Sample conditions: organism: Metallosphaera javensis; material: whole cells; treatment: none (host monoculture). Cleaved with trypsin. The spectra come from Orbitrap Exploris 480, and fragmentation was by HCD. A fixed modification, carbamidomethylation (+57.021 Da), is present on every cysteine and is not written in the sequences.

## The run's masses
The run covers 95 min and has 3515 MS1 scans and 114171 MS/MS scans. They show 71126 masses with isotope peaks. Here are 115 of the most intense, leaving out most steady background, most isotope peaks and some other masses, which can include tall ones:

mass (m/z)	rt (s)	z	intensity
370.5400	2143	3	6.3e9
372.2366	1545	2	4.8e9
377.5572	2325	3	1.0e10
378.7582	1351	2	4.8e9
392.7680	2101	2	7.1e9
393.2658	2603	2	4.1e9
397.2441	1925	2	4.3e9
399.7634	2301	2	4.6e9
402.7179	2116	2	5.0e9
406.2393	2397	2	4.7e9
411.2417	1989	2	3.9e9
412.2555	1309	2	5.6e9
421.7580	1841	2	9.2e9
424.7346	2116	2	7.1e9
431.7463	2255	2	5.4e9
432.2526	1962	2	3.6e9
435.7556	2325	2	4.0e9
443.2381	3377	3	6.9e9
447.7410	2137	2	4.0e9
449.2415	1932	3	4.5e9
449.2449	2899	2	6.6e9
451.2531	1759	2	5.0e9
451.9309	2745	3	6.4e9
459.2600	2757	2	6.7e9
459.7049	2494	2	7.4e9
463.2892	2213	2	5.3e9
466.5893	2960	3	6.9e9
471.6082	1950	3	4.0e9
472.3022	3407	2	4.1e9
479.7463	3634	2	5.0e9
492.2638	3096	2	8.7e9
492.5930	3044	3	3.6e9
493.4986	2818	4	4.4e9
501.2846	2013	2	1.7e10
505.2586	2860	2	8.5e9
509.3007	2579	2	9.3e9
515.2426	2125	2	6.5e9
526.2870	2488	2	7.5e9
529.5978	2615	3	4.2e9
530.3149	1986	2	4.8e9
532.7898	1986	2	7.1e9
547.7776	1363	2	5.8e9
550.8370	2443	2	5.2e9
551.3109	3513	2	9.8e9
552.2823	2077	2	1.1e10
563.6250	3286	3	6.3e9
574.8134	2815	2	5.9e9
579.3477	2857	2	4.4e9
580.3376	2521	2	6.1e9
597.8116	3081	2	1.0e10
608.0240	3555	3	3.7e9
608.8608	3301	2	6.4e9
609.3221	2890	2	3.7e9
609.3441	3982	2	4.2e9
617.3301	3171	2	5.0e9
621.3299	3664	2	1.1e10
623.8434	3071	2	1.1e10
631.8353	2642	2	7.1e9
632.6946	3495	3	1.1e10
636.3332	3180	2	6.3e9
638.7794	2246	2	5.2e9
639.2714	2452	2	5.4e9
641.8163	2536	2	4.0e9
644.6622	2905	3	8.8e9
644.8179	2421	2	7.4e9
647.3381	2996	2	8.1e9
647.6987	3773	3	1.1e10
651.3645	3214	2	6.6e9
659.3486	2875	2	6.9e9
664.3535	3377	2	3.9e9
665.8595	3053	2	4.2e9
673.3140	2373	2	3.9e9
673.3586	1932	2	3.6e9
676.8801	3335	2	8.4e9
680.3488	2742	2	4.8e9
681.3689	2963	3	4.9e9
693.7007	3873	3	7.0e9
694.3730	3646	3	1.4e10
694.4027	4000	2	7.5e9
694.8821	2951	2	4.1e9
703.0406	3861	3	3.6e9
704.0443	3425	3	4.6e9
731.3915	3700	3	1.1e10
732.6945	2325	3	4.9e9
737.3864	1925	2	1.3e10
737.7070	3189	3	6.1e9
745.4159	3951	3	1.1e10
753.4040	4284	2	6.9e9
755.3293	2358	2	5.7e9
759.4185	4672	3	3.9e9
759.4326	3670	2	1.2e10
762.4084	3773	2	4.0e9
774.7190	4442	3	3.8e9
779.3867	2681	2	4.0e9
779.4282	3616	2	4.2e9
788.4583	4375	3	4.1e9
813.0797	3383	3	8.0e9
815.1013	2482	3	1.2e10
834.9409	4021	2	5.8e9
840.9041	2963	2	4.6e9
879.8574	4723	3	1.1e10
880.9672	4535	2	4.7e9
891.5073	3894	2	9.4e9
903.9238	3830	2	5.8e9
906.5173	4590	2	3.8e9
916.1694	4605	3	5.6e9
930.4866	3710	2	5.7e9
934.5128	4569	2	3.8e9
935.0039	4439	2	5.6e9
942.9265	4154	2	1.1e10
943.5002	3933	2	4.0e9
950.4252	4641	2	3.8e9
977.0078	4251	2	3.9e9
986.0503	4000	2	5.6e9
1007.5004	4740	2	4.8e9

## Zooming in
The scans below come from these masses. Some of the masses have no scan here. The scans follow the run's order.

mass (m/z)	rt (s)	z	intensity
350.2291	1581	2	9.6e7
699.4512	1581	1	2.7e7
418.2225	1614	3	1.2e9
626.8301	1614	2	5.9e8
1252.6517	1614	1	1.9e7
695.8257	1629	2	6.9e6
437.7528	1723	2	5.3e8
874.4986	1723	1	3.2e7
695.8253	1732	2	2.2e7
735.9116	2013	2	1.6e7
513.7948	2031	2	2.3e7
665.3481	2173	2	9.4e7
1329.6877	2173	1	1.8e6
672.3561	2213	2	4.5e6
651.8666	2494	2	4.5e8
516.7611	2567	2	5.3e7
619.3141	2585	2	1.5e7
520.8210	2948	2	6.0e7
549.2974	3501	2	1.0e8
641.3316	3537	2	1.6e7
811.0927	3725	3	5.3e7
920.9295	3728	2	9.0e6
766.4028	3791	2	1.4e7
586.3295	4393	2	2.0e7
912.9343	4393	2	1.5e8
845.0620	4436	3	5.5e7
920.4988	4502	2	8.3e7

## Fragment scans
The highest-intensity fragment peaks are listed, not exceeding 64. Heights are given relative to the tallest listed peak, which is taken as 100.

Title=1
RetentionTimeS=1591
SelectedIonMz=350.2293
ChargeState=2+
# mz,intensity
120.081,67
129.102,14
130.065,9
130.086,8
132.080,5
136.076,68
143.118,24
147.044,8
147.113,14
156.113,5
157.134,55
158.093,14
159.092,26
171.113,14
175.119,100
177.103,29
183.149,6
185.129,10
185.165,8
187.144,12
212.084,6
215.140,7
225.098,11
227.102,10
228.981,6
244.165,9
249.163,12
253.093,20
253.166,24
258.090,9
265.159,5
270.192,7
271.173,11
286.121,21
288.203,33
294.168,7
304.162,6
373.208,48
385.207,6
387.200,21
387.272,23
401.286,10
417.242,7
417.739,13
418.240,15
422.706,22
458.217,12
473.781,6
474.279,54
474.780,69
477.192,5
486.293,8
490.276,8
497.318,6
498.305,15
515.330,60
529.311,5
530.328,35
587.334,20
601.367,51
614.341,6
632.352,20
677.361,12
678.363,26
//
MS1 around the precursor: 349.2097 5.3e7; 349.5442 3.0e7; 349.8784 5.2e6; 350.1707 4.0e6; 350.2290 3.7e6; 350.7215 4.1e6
Matched peaks: y1 +R at 175.119; y2 +I at 288.203; y3 +I at 401.286; y5 +GG at 515.330; b2 +LA at 185.129; y1-NH3 at 158.093; y2-H2O at 270.192; y2-NH3 at 271.173; y5-NH3 at 498.305; a2 at 157.134
Proposed sequence: LAGGIIR
ID confidence: 0.85
Other possibilities: another sequence or form, probability 0.15

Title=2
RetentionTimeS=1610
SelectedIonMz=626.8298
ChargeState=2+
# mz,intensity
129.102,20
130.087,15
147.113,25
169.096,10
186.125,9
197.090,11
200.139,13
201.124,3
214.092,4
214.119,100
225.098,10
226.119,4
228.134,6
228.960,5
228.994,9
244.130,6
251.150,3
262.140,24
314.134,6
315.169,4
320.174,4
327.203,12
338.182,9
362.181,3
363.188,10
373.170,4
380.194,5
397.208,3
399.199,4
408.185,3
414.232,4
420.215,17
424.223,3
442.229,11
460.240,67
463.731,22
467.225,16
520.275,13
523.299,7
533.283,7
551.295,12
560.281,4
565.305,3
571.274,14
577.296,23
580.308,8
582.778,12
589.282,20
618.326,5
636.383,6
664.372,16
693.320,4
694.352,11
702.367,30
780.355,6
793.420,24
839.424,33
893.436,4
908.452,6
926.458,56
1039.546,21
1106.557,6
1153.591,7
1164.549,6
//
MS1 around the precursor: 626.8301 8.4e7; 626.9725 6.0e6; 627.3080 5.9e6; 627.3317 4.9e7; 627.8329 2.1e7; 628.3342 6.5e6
Matched peaks: y1 +K at 147.113; y2 +D at 262.140; y3 +T at 363.188; y4 +P at 460.240; y5 +E at 589.282; y6 +L at 702.367; y7 +H at 839.424; y7++ at 420.215; y8 +S at 926.458; y8++ at 463.731; y9 +I at 1039.546; y9++ at 520.275; y10 +N at 1153.591; y10++ at 577.296; b2 +VN at 214.119; b3 +I at 327.203; b4 +S at 414.232; b5 +H at 551.295; b6 +L at 664.372; b7 +E at 793.420; b10 +PTD at 1106.557; y1-H2O at 129.102; y1-NH3 at 130.087; y2-H2O at 244.130; y4-H2O at 442.229; y5-H2O at 571.274; y8-H2O at 908.452; b2-NH3 at 197.090; b5-H2O at 533.283; a2 at 186.125; a5 at 523.299; a6 at 636.383; int(NI-CO) at 200.139; int(IS) at 201.124; int(SH) at 225.098; int(NI) at 228.134; int(HL) at 251.150; int(PTD) at 314.134; int(NIS) at 315.169; int(ISH-H2O) at 320.174; int(ISH) at 338.182; int(HLE-H2O) at 362.181; int(HLE) at 380.194; int(SHLE) at 467.225
Proposed sequence: VNISHLEPTDK
ID confidence: 0.99
Other possibilities: none close

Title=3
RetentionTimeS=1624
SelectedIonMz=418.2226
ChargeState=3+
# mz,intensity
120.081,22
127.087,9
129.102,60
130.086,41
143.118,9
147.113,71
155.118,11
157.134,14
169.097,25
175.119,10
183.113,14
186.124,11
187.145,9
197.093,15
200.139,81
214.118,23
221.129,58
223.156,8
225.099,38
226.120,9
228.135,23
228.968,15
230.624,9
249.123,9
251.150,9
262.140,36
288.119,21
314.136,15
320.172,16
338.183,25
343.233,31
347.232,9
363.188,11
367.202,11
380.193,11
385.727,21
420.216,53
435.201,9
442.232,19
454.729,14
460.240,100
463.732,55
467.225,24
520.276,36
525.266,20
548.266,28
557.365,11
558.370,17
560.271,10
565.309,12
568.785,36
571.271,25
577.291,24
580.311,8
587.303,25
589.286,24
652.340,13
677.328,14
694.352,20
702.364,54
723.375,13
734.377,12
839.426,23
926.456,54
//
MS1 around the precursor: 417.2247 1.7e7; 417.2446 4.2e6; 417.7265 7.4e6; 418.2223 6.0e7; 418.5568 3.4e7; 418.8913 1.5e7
Same neutral mass as scan 2, in a different charge state and at about the same time. Shared peaks include scan 2's y5, y6, y7, y7++, y8, y8++, y9++ and y10++.
Matched peaks: y1 +K at 147.113; y2 +D at 262.140; y3 +T at 363.188; y4 +P at 460.240; y4++ at 230.624; y5 +E at 589.286; y6 +L at 702.364; y7 +H at 839.426; y7++ at 420.216; y8 +S at 926.456; y8++ at 463.732; y9++ +I at 520.276; y10++ +N at 577.291; b2 +VN at 214.118; y1-H2O at 129.102; y1-NH3 at 130.086; y4-H2O at 442.232; y5-H2O at 571.271; y8-H2O++ at 454.729; y10-NH3++ at 568.785; b2-NH3 at 197.093; a2 at 186.124; int(NI-CO) at 200.139; int(HL-CO) at 223.156; int(SH) at 225.099; int(NI) at 228.135; int(HL) at 251.150; int(PTD) at 314.136; int(ISH-H2O) at 320.172; int(ISH) at 338.183; int(HLE) at 380.193; int(SHLE) at 467.225
Proposed sequence: VNISHLEPTDK
ID confidence: 0.99
Other possibilities: none close

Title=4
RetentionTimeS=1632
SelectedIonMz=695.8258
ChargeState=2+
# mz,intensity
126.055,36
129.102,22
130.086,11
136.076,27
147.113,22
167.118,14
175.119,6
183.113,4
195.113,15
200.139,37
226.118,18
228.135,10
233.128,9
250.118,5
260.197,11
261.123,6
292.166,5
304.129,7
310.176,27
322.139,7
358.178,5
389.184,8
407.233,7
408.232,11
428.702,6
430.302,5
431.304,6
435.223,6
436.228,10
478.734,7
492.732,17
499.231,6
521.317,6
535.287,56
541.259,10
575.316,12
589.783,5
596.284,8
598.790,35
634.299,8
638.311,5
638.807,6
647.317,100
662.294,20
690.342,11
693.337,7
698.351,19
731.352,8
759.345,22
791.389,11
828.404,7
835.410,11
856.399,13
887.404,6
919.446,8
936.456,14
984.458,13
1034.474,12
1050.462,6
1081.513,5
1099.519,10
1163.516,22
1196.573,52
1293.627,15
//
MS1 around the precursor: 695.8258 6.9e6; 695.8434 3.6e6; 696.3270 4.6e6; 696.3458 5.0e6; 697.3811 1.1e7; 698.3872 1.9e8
Matched peaks: y1 +R at 175.119; y5 at 575.316; y6 +D at 690.342; y7 +T at 791.389; y8 +Q at 919.446; y9 +D at 1034.474; y10 +E at 1163.516; y11++ +I at 638.807; b2 +NI at 228.135; a2 at 200.139
Proposed sequence: NIEDQTDGE[+14.0157]VTR
ID confidence: 0.35
Other possibilities: another sequence or form, probability 0.65

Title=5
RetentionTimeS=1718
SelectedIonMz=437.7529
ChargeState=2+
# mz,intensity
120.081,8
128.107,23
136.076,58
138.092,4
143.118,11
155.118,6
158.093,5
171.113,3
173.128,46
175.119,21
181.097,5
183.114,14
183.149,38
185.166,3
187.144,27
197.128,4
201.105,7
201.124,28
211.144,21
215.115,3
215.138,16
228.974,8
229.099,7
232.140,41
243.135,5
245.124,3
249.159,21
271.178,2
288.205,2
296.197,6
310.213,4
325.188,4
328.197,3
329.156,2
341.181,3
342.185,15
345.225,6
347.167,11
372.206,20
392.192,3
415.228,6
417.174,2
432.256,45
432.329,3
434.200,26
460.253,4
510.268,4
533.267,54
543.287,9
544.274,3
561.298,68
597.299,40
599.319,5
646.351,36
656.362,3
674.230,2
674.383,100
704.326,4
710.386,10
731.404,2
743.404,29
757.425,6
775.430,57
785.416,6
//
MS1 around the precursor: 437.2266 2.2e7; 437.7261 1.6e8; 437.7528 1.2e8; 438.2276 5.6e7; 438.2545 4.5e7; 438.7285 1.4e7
Matched peaks: y1 +R at 175.119; y2 +I at 288.205; y3 +G at 345.225; y4 +S at 432.256; y5 +E at 561.298; y6 +L at 674.383; y7 +T at 775.430; b2 +VT at 201.124; y1-NH3 at 158.093; y2-NH3 at 271.178; y3-NH3 at 328.197; y4-NH3 at 415.228; y5-H2O at 543.287; y5-NH3 at 544.274; y7-H2O at 757.425; b2-H2O at 183.114; b3-H2O at 296.197; a2 at 173.128; int(GI-CO) at 143.118; int(GI) at 171.113; int(TL-CO) at 187.144; int(TL-H2O) at 197.128; int(TL) at 215.138; int(LE) at 243.135
Proposed sequence: VTLESGIR
ID confidence: 0.99
Other possibilities: none close
Probably co-isolated: MPIVSDGR, charge 2, m/z 437.73; its peaks: b2 at 229.099; y2 at 232.140; b3 at 342.185; y3 at 347.167; y4 at 434.200; y5 at 533.267; y6 at 646.351; y7 at 743.404

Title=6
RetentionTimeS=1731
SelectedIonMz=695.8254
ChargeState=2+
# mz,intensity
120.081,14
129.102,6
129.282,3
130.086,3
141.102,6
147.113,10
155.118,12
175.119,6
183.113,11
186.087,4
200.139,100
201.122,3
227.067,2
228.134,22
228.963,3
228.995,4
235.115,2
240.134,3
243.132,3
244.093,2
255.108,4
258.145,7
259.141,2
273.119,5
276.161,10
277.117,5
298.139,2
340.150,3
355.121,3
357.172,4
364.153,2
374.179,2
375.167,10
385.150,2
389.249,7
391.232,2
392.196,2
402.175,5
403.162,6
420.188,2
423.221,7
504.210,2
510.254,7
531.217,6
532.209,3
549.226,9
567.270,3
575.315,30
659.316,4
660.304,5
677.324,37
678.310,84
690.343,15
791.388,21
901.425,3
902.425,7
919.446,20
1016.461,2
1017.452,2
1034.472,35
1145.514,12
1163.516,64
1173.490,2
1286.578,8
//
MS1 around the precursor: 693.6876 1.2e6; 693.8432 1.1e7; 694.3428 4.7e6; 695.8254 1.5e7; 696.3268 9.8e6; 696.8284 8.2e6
Matched peaks: y1 +R at 175.119; y5 at 575.315; y6 +D at 690.343; y7 +T at 791.388; y8 +Q at 919.446; y9 +D at 1034.472; y10 +E at 1163.516; b2 +NI at 228.134; y2-NH3 at 259.141; y8-NH3 at 902.425; y9-H2O at 1016.461; y9-NH3 at 1017.452; y10-H2O at 1145.514; b3-NH3 at 340.150; a2 at 200.139; int(VT-H2O) at 183.113; int(VT) at 201.122; int(IE) at 243.132; int(DQ) at 244.093
Proposed sequence: NIEDQTDGE[+14.0157]VTR
ID confidence: 0.50
Other possibilities: another sequence or form, probability 0.50

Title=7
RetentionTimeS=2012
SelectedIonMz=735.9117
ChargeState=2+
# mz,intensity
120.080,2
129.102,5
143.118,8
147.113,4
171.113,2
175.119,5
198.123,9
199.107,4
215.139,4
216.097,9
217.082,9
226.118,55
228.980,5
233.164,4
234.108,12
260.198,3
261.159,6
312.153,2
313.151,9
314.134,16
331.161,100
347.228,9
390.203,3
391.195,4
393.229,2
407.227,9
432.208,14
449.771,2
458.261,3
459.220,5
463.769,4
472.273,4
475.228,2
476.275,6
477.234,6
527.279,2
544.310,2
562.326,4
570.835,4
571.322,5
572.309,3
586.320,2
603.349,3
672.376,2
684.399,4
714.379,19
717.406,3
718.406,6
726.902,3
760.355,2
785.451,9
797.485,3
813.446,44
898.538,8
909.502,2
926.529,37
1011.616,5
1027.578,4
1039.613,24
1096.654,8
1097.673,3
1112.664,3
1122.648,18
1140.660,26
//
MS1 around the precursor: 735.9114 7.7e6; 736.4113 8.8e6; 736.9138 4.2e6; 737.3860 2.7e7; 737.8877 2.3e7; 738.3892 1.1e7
Matched peaks: y2 +QS at 234.108; y3 +P at 331.161; y4 +T at 432.208; b4 at 472.273; b6 +GG at 586.320; b7 +Q at 714.379; b8 +V at 813.446; b8++ at 407.227; b9 +I at 926.529; b9++ at 463.769; b10 +L at 1039.613; b11 +T at 1140.660; b11++ at 570.835; y2-H2O at 216.097; y2-NH3 at 217.082; y3-H2O at 313.151; y3-NH3 at 314.134; y5-H2O at 527.279; b9-NH3 at 909.502; b11-H2O at 1122.648; b11-NH3++ at 562.326; a2 at 215.139; a8 at 785.451; a9 at 898.538; a10 at 1011.616; a11 at 1112.664; parent-H2O++ at 726.902; int(TP-CO) at 171.113; int(PQ-CO) at 198.123; int(TP) at 199.107; int(PQ) at 226.118
Proposed sequence: IEK[+14.0157]SGGQVILTPQS
ID confidence: 0.65
Other possibilities: IE[+14.0157]KSGGQVILTPQS, probability 0.15; another sequence or form, probability 0.20

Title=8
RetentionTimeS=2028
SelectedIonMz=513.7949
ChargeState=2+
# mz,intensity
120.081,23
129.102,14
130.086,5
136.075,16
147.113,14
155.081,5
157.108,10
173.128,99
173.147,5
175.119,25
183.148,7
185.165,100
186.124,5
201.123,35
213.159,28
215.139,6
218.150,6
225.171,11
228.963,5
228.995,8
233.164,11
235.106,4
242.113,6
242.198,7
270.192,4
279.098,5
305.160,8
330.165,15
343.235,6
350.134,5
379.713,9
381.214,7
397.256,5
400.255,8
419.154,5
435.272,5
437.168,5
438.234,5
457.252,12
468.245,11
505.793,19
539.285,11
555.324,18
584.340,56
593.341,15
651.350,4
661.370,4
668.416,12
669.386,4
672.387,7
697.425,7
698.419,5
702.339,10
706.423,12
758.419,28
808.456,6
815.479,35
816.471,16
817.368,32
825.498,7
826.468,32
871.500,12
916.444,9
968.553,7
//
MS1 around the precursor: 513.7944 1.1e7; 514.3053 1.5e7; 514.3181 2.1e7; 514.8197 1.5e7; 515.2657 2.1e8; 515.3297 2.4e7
Matched peaks: y1 +K at 147.113; y3 +PV at 343.235; y4 +G at 400.255; y6 +PS at 584.340; y7 +I at 697.425; y8 +E at 826.468; b2 +TV at 201.123; b3 +E at 330.165; y1-H2O at 129.102; y1-NH3 at 130.086; y8-H2O at 808.456; a2 at 173.128; int(PSG) at 242.113; int(PSGPV) at 438.234
Proposed sequence: TVEIPSGPVK
ID confidence: 0.99
Other possibilities: none close
Probably co-isolated: RLPPEIFR, charge 2, m/z 514.31; its peaks: y1 at 175.119; b2 at 270.192; y3 at 435.272; b5 at 593.341; y5 at 661.370; b6 at 706.423; y6 at 758.419; y7 at 871.500

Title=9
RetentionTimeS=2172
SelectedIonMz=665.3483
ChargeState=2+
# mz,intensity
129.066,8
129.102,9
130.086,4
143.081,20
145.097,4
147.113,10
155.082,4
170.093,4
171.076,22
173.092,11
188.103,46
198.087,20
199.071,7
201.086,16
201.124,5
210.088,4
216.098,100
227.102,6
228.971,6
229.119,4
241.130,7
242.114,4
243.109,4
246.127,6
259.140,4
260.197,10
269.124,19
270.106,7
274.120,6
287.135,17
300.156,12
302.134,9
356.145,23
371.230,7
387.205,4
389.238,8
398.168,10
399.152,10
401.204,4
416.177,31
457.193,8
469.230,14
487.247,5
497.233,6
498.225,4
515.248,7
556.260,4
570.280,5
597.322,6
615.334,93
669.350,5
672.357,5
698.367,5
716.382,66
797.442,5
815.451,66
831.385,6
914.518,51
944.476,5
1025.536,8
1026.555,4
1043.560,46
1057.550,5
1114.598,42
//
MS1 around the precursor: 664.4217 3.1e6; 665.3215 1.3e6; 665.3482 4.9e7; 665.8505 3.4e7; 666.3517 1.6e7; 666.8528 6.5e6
Matched peaks: y1 +K at 147.113; y2 +L at 260.197; y3 +E at 389.238; y5 +PE at 615.334; y6 +T at 716.382; y7 +V at 815.451; y8 +V at 914.518; y9 +E at 1043.560; y10 +A at 1114.598; b2 +NT at 216.098; b3 +A at 287.135; b4 +E at 416.177; b5 +V at 515.248; y1-H2O at 129.102; y1-NH3 at 130.086; y3-H2O at 371.230; y5-H2O at 597.322; y6-H2O at 698.367; y7-H2O at 797.442; b2-H2O at 198.087; b2-NH3 at 199.071; b3-H2O at 269.124; b3-NH3 at 270.106; b4-H2O at 398.168; b4-NH3 at 399.152; b5-H2O at 497.233; a2 at 188.103; a3 at 259.140; int(TA-CO) at 145.097; int(TA-H2O) at 155.082; int(TA) at 173.092; int(AE) at 201.086; int(VT) at 201.124; int(PE) at 227.102; int(EV) at 229.119; int(AEV) at 300.156; int(TAE) at 302.134; int(PEE) at 356.145; int(TAEV) at 401.204; int(TPEE) at 457.193; int(PEEL) at 469.230
Proposed sequence: NTAEVVTPEELK
ID confidence: 0.99
Other possibilities: none close

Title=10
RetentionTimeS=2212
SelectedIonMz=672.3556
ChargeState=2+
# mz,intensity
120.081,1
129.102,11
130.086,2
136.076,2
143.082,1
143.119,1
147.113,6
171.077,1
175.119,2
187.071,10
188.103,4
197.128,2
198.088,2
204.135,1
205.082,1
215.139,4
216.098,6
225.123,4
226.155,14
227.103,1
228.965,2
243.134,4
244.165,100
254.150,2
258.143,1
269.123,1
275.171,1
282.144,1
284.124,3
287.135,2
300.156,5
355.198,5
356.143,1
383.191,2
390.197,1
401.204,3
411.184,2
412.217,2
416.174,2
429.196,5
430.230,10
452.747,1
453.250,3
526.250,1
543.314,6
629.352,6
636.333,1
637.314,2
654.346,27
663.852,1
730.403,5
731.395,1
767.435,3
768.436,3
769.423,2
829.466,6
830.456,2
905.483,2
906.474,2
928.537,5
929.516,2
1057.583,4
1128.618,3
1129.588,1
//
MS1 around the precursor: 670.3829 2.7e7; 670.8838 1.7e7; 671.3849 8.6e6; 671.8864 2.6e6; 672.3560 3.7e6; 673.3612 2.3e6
Matched peaks: y1 +K at 147.113; y5 at 629.352; y6 +T at 730.403; y7 +V at 829.466; y8 +V at 928.537; y9 +E at 1057.583; y10 +A at 1128.618; b2 +NT at 216.098; b3 +A at 287.135; b4 +E at 416.174; y1-H2O at 129.102; y1-NH3 at 130.086; b2-H2O at 198.088; b3-H2O at 269.123; a2 at 188.103; parent-NH3++ at 663.852
Proposed sequence: NTAEVVTPEE[+14.0157]LK
ID confidence: 0.45
Other possibilities: NTAEVVTPE[+14.0157]ELK, probability 0.45

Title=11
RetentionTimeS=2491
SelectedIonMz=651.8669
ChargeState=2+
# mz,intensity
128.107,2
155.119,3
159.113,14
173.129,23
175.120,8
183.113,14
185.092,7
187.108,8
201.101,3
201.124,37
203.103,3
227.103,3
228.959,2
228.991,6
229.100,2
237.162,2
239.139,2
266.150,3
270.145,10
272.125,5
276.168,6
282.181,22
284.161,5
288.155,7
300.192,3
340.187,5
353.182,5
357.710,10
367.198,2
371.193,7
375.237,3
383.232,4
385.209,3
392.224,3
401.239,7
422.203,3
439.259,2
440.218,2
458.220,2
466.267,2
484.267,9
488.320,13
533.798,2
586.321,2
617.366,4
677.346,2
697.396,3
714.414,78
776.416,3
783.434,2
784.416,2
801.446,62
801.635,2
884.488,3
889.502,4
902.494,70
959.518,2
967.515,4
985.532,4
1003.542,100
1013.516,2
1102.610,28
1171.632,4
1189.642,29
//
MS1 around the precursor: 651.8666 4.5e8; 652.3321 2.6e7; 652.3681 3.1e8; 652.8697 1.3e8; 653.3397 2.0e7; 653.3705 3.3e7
Matched peaks: y1 +R at 175.120; y2 +T at 276.168; y3 +V at 375.237; y4 +L at 488.320; y5 +E at 617.366; y6 +P at 714.414; y6++ at 357.710; y7 +S at 801.446; y8 +T at 902.494; y9 +T at 1003.542; y10 +V at 1102.610; y11 +S at 1189.642; b2 +IS at 201.124; b3 +V at 300.192; b4 +T at 401.239; y7-H2O at 783.434; y7-NH3 at 784.416; y7-H2O++ at 392.224; y8-H2O at 884.488; y9-H2O at 985.532; y11-H2O at 1171.632; y11-H2O++ at 586.321; b2-H2O at 183.113; b3-H2O at 282.181; b4-H2O at 383.232; a2 at 173.129; int(SV-CO) at 159.113; int(SP) at 185.092; int(SV) at 187.108; int(TT) at 203.103; int(PE) at 227.103; int(SVT-H2O) at 270.145; int(SVT) at 288.155; int(PEL) at 340.187; int(PELV) at 439.259
Proposed sequence: ISVTTSPELVTR
ID confidence: 0.99
Other possibilities: none close

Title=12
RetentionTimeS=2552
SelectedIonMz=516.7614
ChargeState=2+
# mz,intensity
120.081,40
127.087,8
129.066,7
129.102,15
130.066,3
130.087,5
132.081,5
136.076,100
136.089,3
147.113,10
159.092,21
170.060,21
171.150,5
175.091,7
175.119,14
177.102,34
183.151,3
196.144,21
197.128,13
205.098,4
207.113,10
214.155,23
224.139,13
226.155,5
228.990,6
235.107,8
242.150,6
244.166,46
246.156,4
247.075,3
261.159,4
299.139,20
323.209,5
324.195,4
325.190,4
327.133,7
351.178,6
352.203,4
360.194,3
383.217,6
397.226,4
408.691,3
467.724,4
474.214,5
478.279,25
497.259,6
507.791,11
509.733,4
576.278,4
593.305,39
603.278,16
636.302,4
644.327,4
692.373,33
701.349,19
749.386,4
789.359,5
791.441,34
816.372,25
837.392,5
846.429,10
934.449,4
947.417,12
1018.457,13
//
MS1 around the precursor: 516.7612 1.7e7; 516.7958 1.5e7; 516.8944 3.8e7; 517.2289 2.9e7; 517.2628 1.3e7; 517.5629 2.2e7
Matched peaks: y1 +K at 147.113; y2 +P at 244.166; y5 +NYD at 636.302; y6 +L at 749.386; y7 +P at 846.429; b3 +WPL at 397.226; b6 +NYD at 789.359; y1-H2O at 129.102; y1-NH3 at 130.087; y2-H2O at 226.155; int(PLN) at 325.190; int(PLNYD) at 603.278; immonium Y at 136.076; immonium W at 159.092
Proposed sequence: WPLNYDPK
ID confidence: 0.99
Other possibilities: none close
Probably co-isolated: GFYYAMDGFNHAR, charge 3, m/z 516.89; its peaks: y1 at 175.119; b2 at 205.098; y2 at 246.156; y3 at 383.217; y4 at 497.259; y5 at 644.327; y6 at 701.349; y7 at 816.372; y8 at 947.417; y9 at 1018.457

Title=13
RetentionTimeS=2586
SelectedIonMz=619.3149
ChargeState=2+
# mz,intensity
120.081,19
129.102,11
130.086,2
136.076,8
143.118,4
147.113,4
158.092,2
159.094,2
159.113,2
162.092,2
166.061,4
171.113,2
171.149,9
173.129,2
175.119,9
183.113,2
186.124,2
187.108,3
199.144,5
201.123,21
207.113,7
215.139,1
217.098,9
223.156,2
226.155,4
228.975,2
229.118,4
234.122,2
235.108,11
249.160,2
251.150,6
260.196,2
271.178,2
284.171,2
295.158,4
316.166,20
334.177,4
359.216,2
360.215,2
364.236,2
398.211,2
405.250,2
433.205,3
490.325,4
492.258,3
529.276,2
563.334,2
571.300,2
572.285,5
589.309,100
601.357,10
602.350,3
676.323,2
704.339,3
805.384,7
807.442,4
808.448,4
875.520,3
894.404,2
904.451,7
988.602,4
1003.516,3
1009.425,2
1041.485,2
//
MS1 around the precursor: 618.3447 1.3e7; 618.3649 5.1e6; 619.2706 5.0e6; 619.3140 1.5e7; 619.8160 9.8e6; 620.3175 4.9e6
Matched peaks: y1 +R at 175.119; y4 +PYG at 492.258; y5 +P at 589.309; y5++ at 295.158; y6 +D at 704.339; y7 +T at 805.384; y8 +V at 904.451; y9 +V at 1003.516; b2 +FS at 235.108; b3 +V at 334.177; y1-NH3 at 158.092; y5-NH3 at 572.285; b2-H2O at 217.098; b3-H2O at 316.166; a2 at 207.113; int(SV-CO) at 159.113; int(VV-CO) at 171.149; int(VT-CO) at 173.129; int(VT-H2O) at 183.113; int(SV) at 187.108; int(VV) at 199.144; int(VT) at 201.123; immonium F at 120.081; immonium Y at 136.076
Proposed sequence: FSVVTDPPYGR
ID confidence: 0.99
Other possibilities: none close

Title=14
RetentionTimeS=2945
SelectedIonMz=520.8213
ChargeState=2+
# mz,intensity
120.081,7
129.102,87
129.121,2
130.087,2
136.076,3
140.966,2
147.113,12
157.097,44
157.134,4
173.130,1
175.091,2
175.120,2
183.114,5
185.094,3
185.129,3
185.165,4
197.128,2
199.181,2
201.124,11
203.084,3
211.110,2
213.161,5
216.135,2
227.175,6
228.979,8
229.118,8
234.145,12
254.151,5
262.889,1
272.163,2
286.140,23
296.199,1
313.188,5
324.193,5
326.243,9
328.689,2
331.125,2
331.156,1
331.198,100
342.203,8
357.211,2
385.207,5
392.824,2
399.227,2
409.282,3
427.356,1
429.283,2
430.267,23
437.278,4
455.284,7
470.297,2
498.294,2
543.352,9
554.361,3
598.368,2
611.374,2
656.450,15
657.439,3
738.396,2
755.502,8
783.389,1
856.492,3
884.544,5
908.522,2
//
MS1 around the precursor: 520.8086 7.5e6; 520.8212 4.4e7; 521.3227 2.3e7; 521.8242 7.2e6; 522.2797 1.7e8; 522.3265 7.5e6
Matched peaks: y1 +K at 147.113; y2 +S at 234.145; y3 +P at 331.198; y4 +V at 430.267; y5 +L at 543.352; y7 +VL at 755.502; y8 +E at 884.544; b2 +GV at 157.097; b3 +E at 286.140; b4 +V at 385.207; b5 +L at 498.294; b6 +L at 611.374; y1-NH3 at 130.087; y2-H2O at 216.135; y3-H2O at 313.188; a2 at 129.102; a4 at 357.211; a5 at 470.297; int(PS) at 185.094; int(VL-CO) at 185.165; int(VP) at 197.128; int(LL-CO) at 199.181; int(VE-CO) at 201.124; int(VE-H2O) at 211.110; int(VL) at 213.161; int(LL) at 227.175; int(VE) at 229.118; int(EVL-H2O) at 324.193; int(VLL) at 326.243; int(EVL) at 342.203; int(EVLL) at 455.284
Proposed sequence: GVEVLLVPSK
ID confidence: 0.99
Other possibilities: none close

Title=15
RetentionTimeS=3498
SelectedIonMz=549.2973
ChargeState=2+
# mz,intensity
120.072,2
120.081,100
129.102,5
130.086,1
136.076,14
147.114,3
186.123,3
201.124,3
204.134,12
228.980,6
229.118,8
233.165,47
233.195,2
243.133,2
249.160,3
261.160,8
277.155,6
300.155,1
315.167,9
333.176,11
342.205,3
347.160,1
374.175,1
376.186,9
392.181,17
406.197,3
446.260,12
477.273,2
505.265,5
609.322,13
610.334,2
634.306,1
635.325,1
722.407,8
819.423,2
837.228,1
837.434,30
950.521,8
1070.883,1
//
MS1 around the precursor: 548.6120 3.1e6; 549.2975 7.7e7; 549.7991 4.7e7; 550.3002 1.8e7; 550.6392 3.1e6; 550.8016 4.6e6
Matched peaks: y1 +K at 147.114; y2 +G at 204.134; y3 +E at 333.176; y4 +L at 446.260; y5 +Y at 609.322; y6 +L at 722.407; y7 +D at 837.434; y8 +L at 950.521; b2 +FL at 261.160; b3 +D at 376.186; y1-H2O at 129.102; y1-NH3 at 130.086; y2-H2O at 186.123; y3-H2O at 315.167; y7-H2O at 819.423; a2 at 233.165; int(LD-CO) at 201.124; int(LD) at 229.118; int(LE) at 243.133; int(LY-CO) at 249.160; int(LY) at 277.155; int(LEG) at 300.155; int(LDL) at 342.205; int(DLY) at 392.181; int(YLE) at 406.197; int(LDLY) at 505.265; immonium F at 120.081; immonium Y at 136.076
Proposed sequence: FLDLYLEGK
ID confidence: 0.99
Other possibilities: none close

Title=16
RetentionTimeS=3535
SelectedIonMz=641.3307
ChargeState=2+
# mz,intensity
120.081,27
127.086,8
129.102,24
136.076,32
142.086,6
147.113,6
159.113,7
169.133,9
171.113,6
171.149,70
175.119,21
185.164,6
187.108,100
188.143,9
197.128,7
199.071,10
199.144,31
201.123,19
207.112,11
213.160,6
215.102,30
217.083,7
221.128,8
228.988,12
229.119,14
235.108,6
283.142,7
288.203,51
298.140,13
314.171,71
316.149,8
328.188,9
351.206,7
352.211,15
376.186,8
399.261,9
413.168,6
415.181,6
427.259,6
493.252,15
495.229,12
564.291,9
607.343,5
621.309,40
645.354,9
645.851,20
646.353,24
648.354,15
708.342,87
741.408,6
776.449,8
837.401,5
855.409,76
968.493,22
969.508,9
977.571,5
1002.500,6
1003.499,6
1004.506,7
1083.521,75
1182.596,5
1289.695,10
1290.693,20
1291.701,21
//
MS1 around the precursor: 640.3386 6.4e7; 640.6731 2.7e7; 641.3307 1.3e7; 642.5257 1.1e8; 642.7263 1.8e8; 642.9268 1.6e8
Matched peaks: y1 +R at 175.119; y5 at 493.252; y6 +A at 564.291; y7 +G at 621.309; y8 +S at 708.342; y9 +F at 855.409; y10 +L at 968.493; y11 +D at 1083.521; y12 +V at 1182.596; b2 +VV at 199.144; b3 +D at 314.171; b4 +L at 427.259; y9-H2O at 837.401; a2 at 171.149; a4 at 399.261; int(VD-CO) at 187.108; int(DL-CO) at 201.123; int(FS-CO) at 207.112; int(VD) at 215.102; int(DL) at 229.119; int(FS) at 235.108; int(VDL) at 328.188; int(DLF) at 376.186; immonium F at 120.081
Proposed sequence: VVDLFSGAGGFGR
ID confidence: 0.99
Other possibilities: none close

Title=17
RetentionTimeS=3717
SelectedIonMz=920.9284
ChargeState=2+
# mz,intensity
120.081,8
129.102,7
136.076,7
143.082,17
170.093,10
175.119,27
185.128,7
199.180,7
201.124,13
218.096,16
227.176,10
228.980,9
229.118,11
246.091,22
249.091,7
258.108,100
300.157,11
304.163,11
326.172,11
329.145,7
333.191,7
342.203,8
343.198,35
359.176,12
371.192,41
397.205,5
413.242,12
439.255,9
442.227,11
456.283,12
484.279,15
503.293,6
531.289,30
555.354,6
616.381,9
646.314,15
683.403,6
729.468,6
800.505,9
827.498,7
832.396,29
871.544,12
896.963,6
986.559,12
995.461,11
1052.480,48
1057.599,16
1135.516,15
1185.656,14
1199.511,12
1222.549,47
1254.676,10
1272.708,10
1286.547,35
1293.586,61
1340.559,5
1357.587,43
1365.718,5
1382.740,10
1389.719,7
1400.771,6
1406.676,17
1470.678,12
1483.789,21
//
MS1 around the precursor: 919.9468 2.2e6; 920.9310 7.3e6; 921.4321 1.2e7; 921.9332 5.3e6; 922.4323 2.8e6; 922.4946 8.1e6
Matched peaks: y1 +R at 175.119; y2 +E at 304.163; y4 +NI at 531.289; y5 +D at 646.314; y6 +W at 832.396; y7 +Y at 995.461; y8 +G at 1052.480; y9 +M[+15.9949] at 1199.511; y10 +S at 1286.547; y11 +A at 1357.587; y12 +L at 1470.678; b2 +AA at 143.082; b3 +D at 258.108; b4 +L at 371.192; b5 +L at 484.279; y9-CH4SO at 1135.516; y10-CH4SO at 1222.549; y11-CH4SO at 1293.586; y11-NH3 at 1340.559; y12-CH4SO at 1406.676; a4 at 343.198; a5 at 456.283; int(LA) at 185.128; int(LL-CO) at 199.180; int(DL-CO) at 201.124; int(LL) at 227.176; int(DL) at 229.118; int(ADL) at 300.157; int(DLL) at 342.203; int(ADLL) at 413.242; immonium Y at 136.076
Proposed sequence: AADLLASM[+15.9949]GYWDNIER
ID confidence: 0.99
Other possibilities: none close

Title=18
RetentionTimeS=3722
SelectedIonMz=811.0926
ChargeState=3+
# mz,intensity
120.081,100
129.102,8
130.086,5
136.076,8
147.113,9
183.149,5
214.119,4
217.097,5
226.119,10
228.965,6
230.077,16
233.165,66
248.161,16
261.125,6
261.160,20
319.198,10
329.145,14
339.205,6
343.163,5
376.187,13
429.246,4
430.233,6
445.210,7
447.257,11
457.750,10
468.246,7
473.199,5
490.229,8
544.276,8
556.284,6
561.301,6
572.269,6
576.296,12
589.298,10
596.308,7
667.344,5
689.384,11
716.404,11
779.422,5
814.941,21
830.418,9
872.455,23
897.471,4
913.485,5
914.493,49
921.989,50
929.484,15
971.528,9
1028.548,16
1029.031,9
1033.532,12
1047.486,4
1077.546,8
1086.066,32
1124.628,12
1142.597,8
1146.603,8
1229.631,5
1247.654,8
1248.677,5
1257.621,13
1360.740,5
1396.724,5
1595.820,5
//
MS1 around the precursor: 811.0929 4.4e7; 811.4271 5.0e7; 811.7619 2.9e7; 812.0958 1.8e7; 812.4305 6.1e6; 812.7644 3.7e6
Matched peaks: y1 +K at 147.113; y2 +T at 248.161; y3 +A at 319.198; y4 +Q at 447.257; y5 +E at 576.296; y6 +I at 689.384; y8 +PQ at 914.493; y8++ at 457.750; y10 +PL at 1124.628; y13++ +NRY at 779.422; y14++ +A at 814.941; y15++ +D at 872.455; y16++ +V at 921.989; y17++ +V at 971.528; y18++ +N at 1028.548; y19++ +D at 1086.066; y20++ +L at 1142.597; b2 +FL at 261.160; b3 +D at 376.187; b4 +N at 490.229; b5 +V at 589.298; y1-H2O at 129.102; y1-NH3 at 130.086; y4-H2O at 429.246; y4-NH3 at 430.233; y8-NH3 at 897.471; y16-NH3++ at 913.485; y19-NH3++ at 1077.546; b4-NH3 at 473.199; b5-NH3 at 572.269; a2 at 233.165; a5 at 561.301; int(NV) at 214.119; int(PQ) at 226.119; int(DN) at 230.077; int(YP) at 261.125; int(DNV) at 329.145; int(LPQ) at 339.205; int(LDN) at 343.163; int(PQIE) at 468.246; int(PQIEQ) at 596.308; int(PQIEQA) at 667.344; immonium F at 120.081; immonium Y at 136.076
Proposed sequence: FLDNVVDANRYPLPQIEQATK
ID confidence: 0.99
Other possibilities: none close

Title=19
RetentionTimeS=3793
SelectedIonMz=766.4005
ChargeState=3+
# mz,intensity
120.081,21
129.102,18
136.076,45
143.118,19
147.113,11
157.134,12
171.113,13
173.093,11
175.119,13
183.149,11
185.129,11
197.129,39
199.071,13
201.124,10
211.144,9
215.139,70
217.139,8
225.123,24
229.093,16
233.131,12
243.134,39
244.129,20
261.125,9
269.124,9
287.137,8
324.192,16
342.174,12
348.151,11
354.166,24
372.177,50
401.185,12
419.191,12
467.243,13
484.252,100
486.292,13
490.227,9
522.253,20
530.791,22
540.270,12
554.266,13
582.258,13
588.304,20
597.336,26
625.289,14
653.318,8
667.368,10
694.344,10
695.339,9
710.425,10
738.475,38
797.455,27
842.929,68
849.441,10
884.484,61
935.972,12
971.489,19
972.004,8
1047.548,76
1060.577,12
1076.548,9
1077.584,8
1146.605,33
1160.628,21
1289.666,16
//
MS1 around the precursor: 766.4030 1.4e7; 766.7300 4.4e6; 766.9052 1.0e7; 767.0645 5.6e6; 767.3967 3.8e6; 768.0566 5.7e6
Matched peaks: no assignments
Proposed sequence: unidentified

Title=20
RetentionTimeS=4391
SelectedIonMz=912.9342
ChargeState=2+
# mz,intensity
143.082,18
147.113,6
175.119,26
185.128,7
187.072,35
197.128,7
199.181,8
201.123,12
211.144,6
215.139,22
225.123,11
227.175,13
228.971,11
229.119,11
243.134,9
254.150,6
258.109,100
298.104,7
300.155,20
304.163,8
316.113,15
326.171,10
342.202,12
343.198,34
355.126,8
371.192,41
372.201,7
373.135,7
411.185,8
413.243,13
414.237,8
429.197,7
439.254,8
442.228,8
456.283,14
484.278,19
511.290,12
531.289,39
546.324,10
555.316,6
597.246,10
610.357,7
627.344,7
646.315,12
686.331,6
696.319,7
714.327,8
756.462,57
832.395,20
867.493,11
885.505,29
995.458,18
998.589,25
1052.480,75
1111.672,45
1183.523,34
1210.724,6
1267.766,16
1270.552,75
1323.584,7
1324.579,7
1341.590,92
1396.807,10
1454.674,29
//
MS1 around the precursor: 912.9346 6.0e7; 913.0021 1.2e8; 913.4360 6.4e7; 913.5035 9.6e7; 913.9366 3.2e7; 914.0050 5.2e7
Against scan 17, the neutral mass is about 15.99 Da lighter. Recurring here: that scan's b5, y1, y2, y4, y5, y6, y7 and y8. Shifted by that mass: that scan's y9 to 1183.523, y10 to 1270.552, y11 to 1341.590, y12 to 1454.674.
Matched peaks: y1 +R at 175.119; y2 +E at 304.163; y4 +NI at 531.289; y5 +D at 646.315; y6 +W at 832.395; y7 +Y at 995.458; y8 +G at 1052.480; y9 +M at 1183.523; y10 +S at 1270.552; y11 +A at 1341.590; y12 +L at 1454.674; b2 +AA at 143.082; b3 +D at 258.109; b4 +L at 371.192; b5 +L at 484.278; b6 +A at 555.316; y11-H2O at 1323.584; a4 at 343.198; a5 at 456.283; int(LA) at 185.128; int(AD) at 187.072; int(LL-CO) at 199.181; int(DL-CO) at 201.123; int(IE-CO) at 215.139; int(IE-H2O) at 225.123; int(LL) at 227.175; int(DL) at 229.119; int(IE) at 243.134; int(ADL) at 300.155; int(DLL) at 342.202; int(ADLL) at 413.243; y11-H2O M+1 at 1324.579
Proposed sequence: AADLLASMGYWDNIER
ID confidence: 0.99
Other possibilities: none close

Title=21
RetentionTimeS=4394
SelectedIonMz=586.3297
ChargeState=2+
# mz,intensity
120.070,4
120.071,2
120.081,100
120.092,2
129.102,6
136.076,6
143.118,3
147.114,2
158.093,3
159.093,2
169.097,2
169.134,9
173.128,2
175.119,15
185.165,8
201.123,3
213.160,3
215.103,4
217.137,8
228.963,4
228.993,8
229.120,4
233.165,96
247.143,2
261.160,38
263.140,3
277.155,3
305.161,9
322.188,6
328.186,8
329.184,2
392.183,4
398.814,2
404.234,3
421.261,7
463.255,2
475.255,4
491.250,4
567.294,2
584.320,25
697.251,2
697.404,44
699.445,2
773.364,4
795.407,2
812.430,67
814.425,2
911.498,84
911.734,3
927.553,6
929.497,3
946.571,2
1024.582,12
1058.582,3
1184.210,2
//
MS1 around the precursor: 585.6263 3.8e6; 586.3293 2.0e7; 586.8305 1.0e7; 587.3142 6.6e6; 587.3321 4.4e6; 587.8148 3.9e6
Matched peaks: y1 +R at 175.119; y2 +F at 322.188; y4 +YV at 584.320; y5 +I at 697.404; y6 +D at 812.430; y7 +V at 911.498; y8 +L at 1024.582; b2 +FL at 261.160; b4 +VD at 475.255; y1-NH3 at 158.093; y2-NH3 at 305.161; y3-NH3 at 404.234; y4-NH3 at 567.294; y6-NH3 at 795.407; a2 at 233.165; int(LV-CO) at 185.165; int(DI-CO) at 201.123; int(LV) at 213.160; int(VD) at 215.103; int(DI) at 229.120; int(VF) at 247.143; int(YV) at 263.140; int(IY) at 277.155; int(LVD) at 328.186; int(DIY) at 392.183; int(VDIY) at 491.250; immonium F at 120.081; immonium Y at 136.076
Proposed sequence: FLVDIYVFR
ID confidence: 0.99
Other possibilities: none close

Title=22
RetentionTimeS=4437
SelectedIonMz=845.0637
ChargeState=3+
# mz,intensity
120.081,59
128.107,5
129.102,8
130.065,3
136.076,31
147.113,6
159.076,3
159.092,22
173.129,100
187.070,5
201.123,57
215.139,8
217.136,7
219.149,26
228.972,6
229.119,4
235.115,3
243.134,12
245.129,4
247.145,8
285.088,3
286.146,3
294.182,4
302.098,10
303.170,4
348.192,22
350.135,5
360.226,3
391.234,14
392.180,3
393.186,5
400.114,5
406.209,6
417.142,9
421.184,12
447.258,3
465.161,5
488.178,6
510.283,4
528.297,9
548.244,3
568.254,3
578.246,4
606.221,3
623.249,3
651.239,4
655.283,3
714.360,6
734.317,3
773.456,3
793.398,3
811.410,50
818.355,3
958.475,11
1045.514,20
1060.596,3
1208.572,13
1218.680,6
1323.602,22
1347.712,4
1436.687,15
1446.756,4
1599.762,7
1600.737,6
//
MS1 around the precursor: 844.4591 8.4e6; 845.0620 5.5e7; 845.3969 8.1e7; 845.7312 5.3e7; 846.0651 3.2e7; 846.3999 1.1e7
Matched peaks: no assignments
Proposed sequence: none found

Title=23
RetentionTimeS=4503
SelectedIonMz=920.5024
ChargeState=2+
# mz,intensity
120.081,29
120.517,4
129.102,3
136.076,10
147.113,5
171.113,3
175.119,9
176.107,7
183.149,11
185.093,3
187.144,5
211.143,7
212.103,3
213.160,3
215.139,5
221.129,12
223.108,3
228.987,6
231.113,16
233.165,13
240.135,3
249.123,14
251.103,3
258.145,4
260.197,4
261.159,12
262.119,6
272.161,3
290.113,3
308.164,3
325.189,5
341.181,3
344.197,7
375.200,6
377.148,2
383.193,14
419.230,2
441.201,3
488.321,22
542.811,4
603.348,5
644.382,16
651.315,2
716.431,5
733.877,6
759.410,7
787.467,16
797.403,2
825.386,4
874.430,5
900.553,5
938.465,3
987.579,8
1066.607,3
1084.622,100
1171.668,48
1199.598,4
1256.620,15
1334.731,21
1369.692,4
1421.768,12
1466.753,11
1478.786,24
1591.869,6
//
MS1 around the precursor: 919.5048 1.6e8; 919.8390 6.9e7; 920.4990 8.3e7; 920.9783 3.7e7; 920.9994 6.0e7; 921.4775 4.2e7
Matched peaks: y1 +R at 175.119; y4 +LSL at 488.321; y5 +D at 603.348; y6 +L at 716.431; y7 +A at 787.467; y8 +I at 900.553; y9 +S at 987.579; y11 +SP at 1171.668; y12 +Y at 1334.731; y13 +S at 1421.768; y14 +G at 1478.786; y15 +L at 1591.869; b2 +FT at 249.123; b4 +LG at 419.230; b2-H2O at 231.113; b3-H2O at 344.197; b6-H2O at 651.315; a2 at 221.129; int(LG) at 171.113; int(SP) at 185.093; int(TL-CO) at 187.144; int(TL) at 215.139; int(SY-CO) at 223.108; int(LGS-H2O) at 240.135; int(SY) at 251.103; int(LGS) at 258.145; int(TLG) at 272.161; immonium F at 120.081; immonium Y at 136.076
Proposed sequence: FTLGSYSPSIALDLSLR
ID confidence: 0.90
Other possibilities: none close

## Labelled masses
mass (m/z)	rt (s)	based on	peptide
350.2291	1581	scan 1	LAGGIIR
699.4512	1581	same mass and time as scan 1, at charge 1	LAGGIIR
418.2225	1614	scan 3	VNISHLEPTDK
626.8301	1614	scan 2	VNISHLEPTDK
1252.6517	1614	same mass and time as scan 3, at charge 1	VNISHLEPTDK
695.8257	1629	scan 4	NIEDQTDGE[+14.0157]VTR (only a guess)
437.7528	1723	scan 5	VTLESGIR
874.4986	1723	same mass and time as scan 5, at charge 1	VTLESGIR
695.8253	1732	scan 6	NIEDQTDGE[+14.0157]VTR (uncertain)
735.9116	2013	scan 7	IEK[+14.0157]SGGQVILTPQS (uncertain)
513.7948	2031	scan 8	TVEIPSGPVK
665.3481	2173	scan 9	NTAEVVTPEELK
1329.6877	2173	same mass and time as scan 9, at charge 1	NTAEVVTPEELK
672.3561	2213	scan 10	NTAEVVTPEE[+14.0157]LK (site uncertain)
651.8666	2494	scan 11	ISVTTSPELVTR
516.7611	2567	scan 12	WPLNYDPK
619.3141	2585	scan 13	FSVVTDPPYGR
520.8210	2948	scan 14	GVEVLLVPSK
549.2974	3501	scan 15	FLDLYLEGK
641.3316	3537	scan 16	VVDLFSGAGGFGR
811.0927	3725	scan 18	FLDNVVDANRYPLPQIEQATK
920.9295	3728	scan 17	AADLLASM[+15.9949]GYWDNIER
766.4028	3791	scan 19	unassigned
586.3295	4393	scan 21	FLVDIYVFR
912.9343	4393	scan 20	AADLLASMGYWDNIER
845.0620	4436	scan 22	unassigned
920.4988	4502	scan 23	FTLGSYSPSIALDLSLR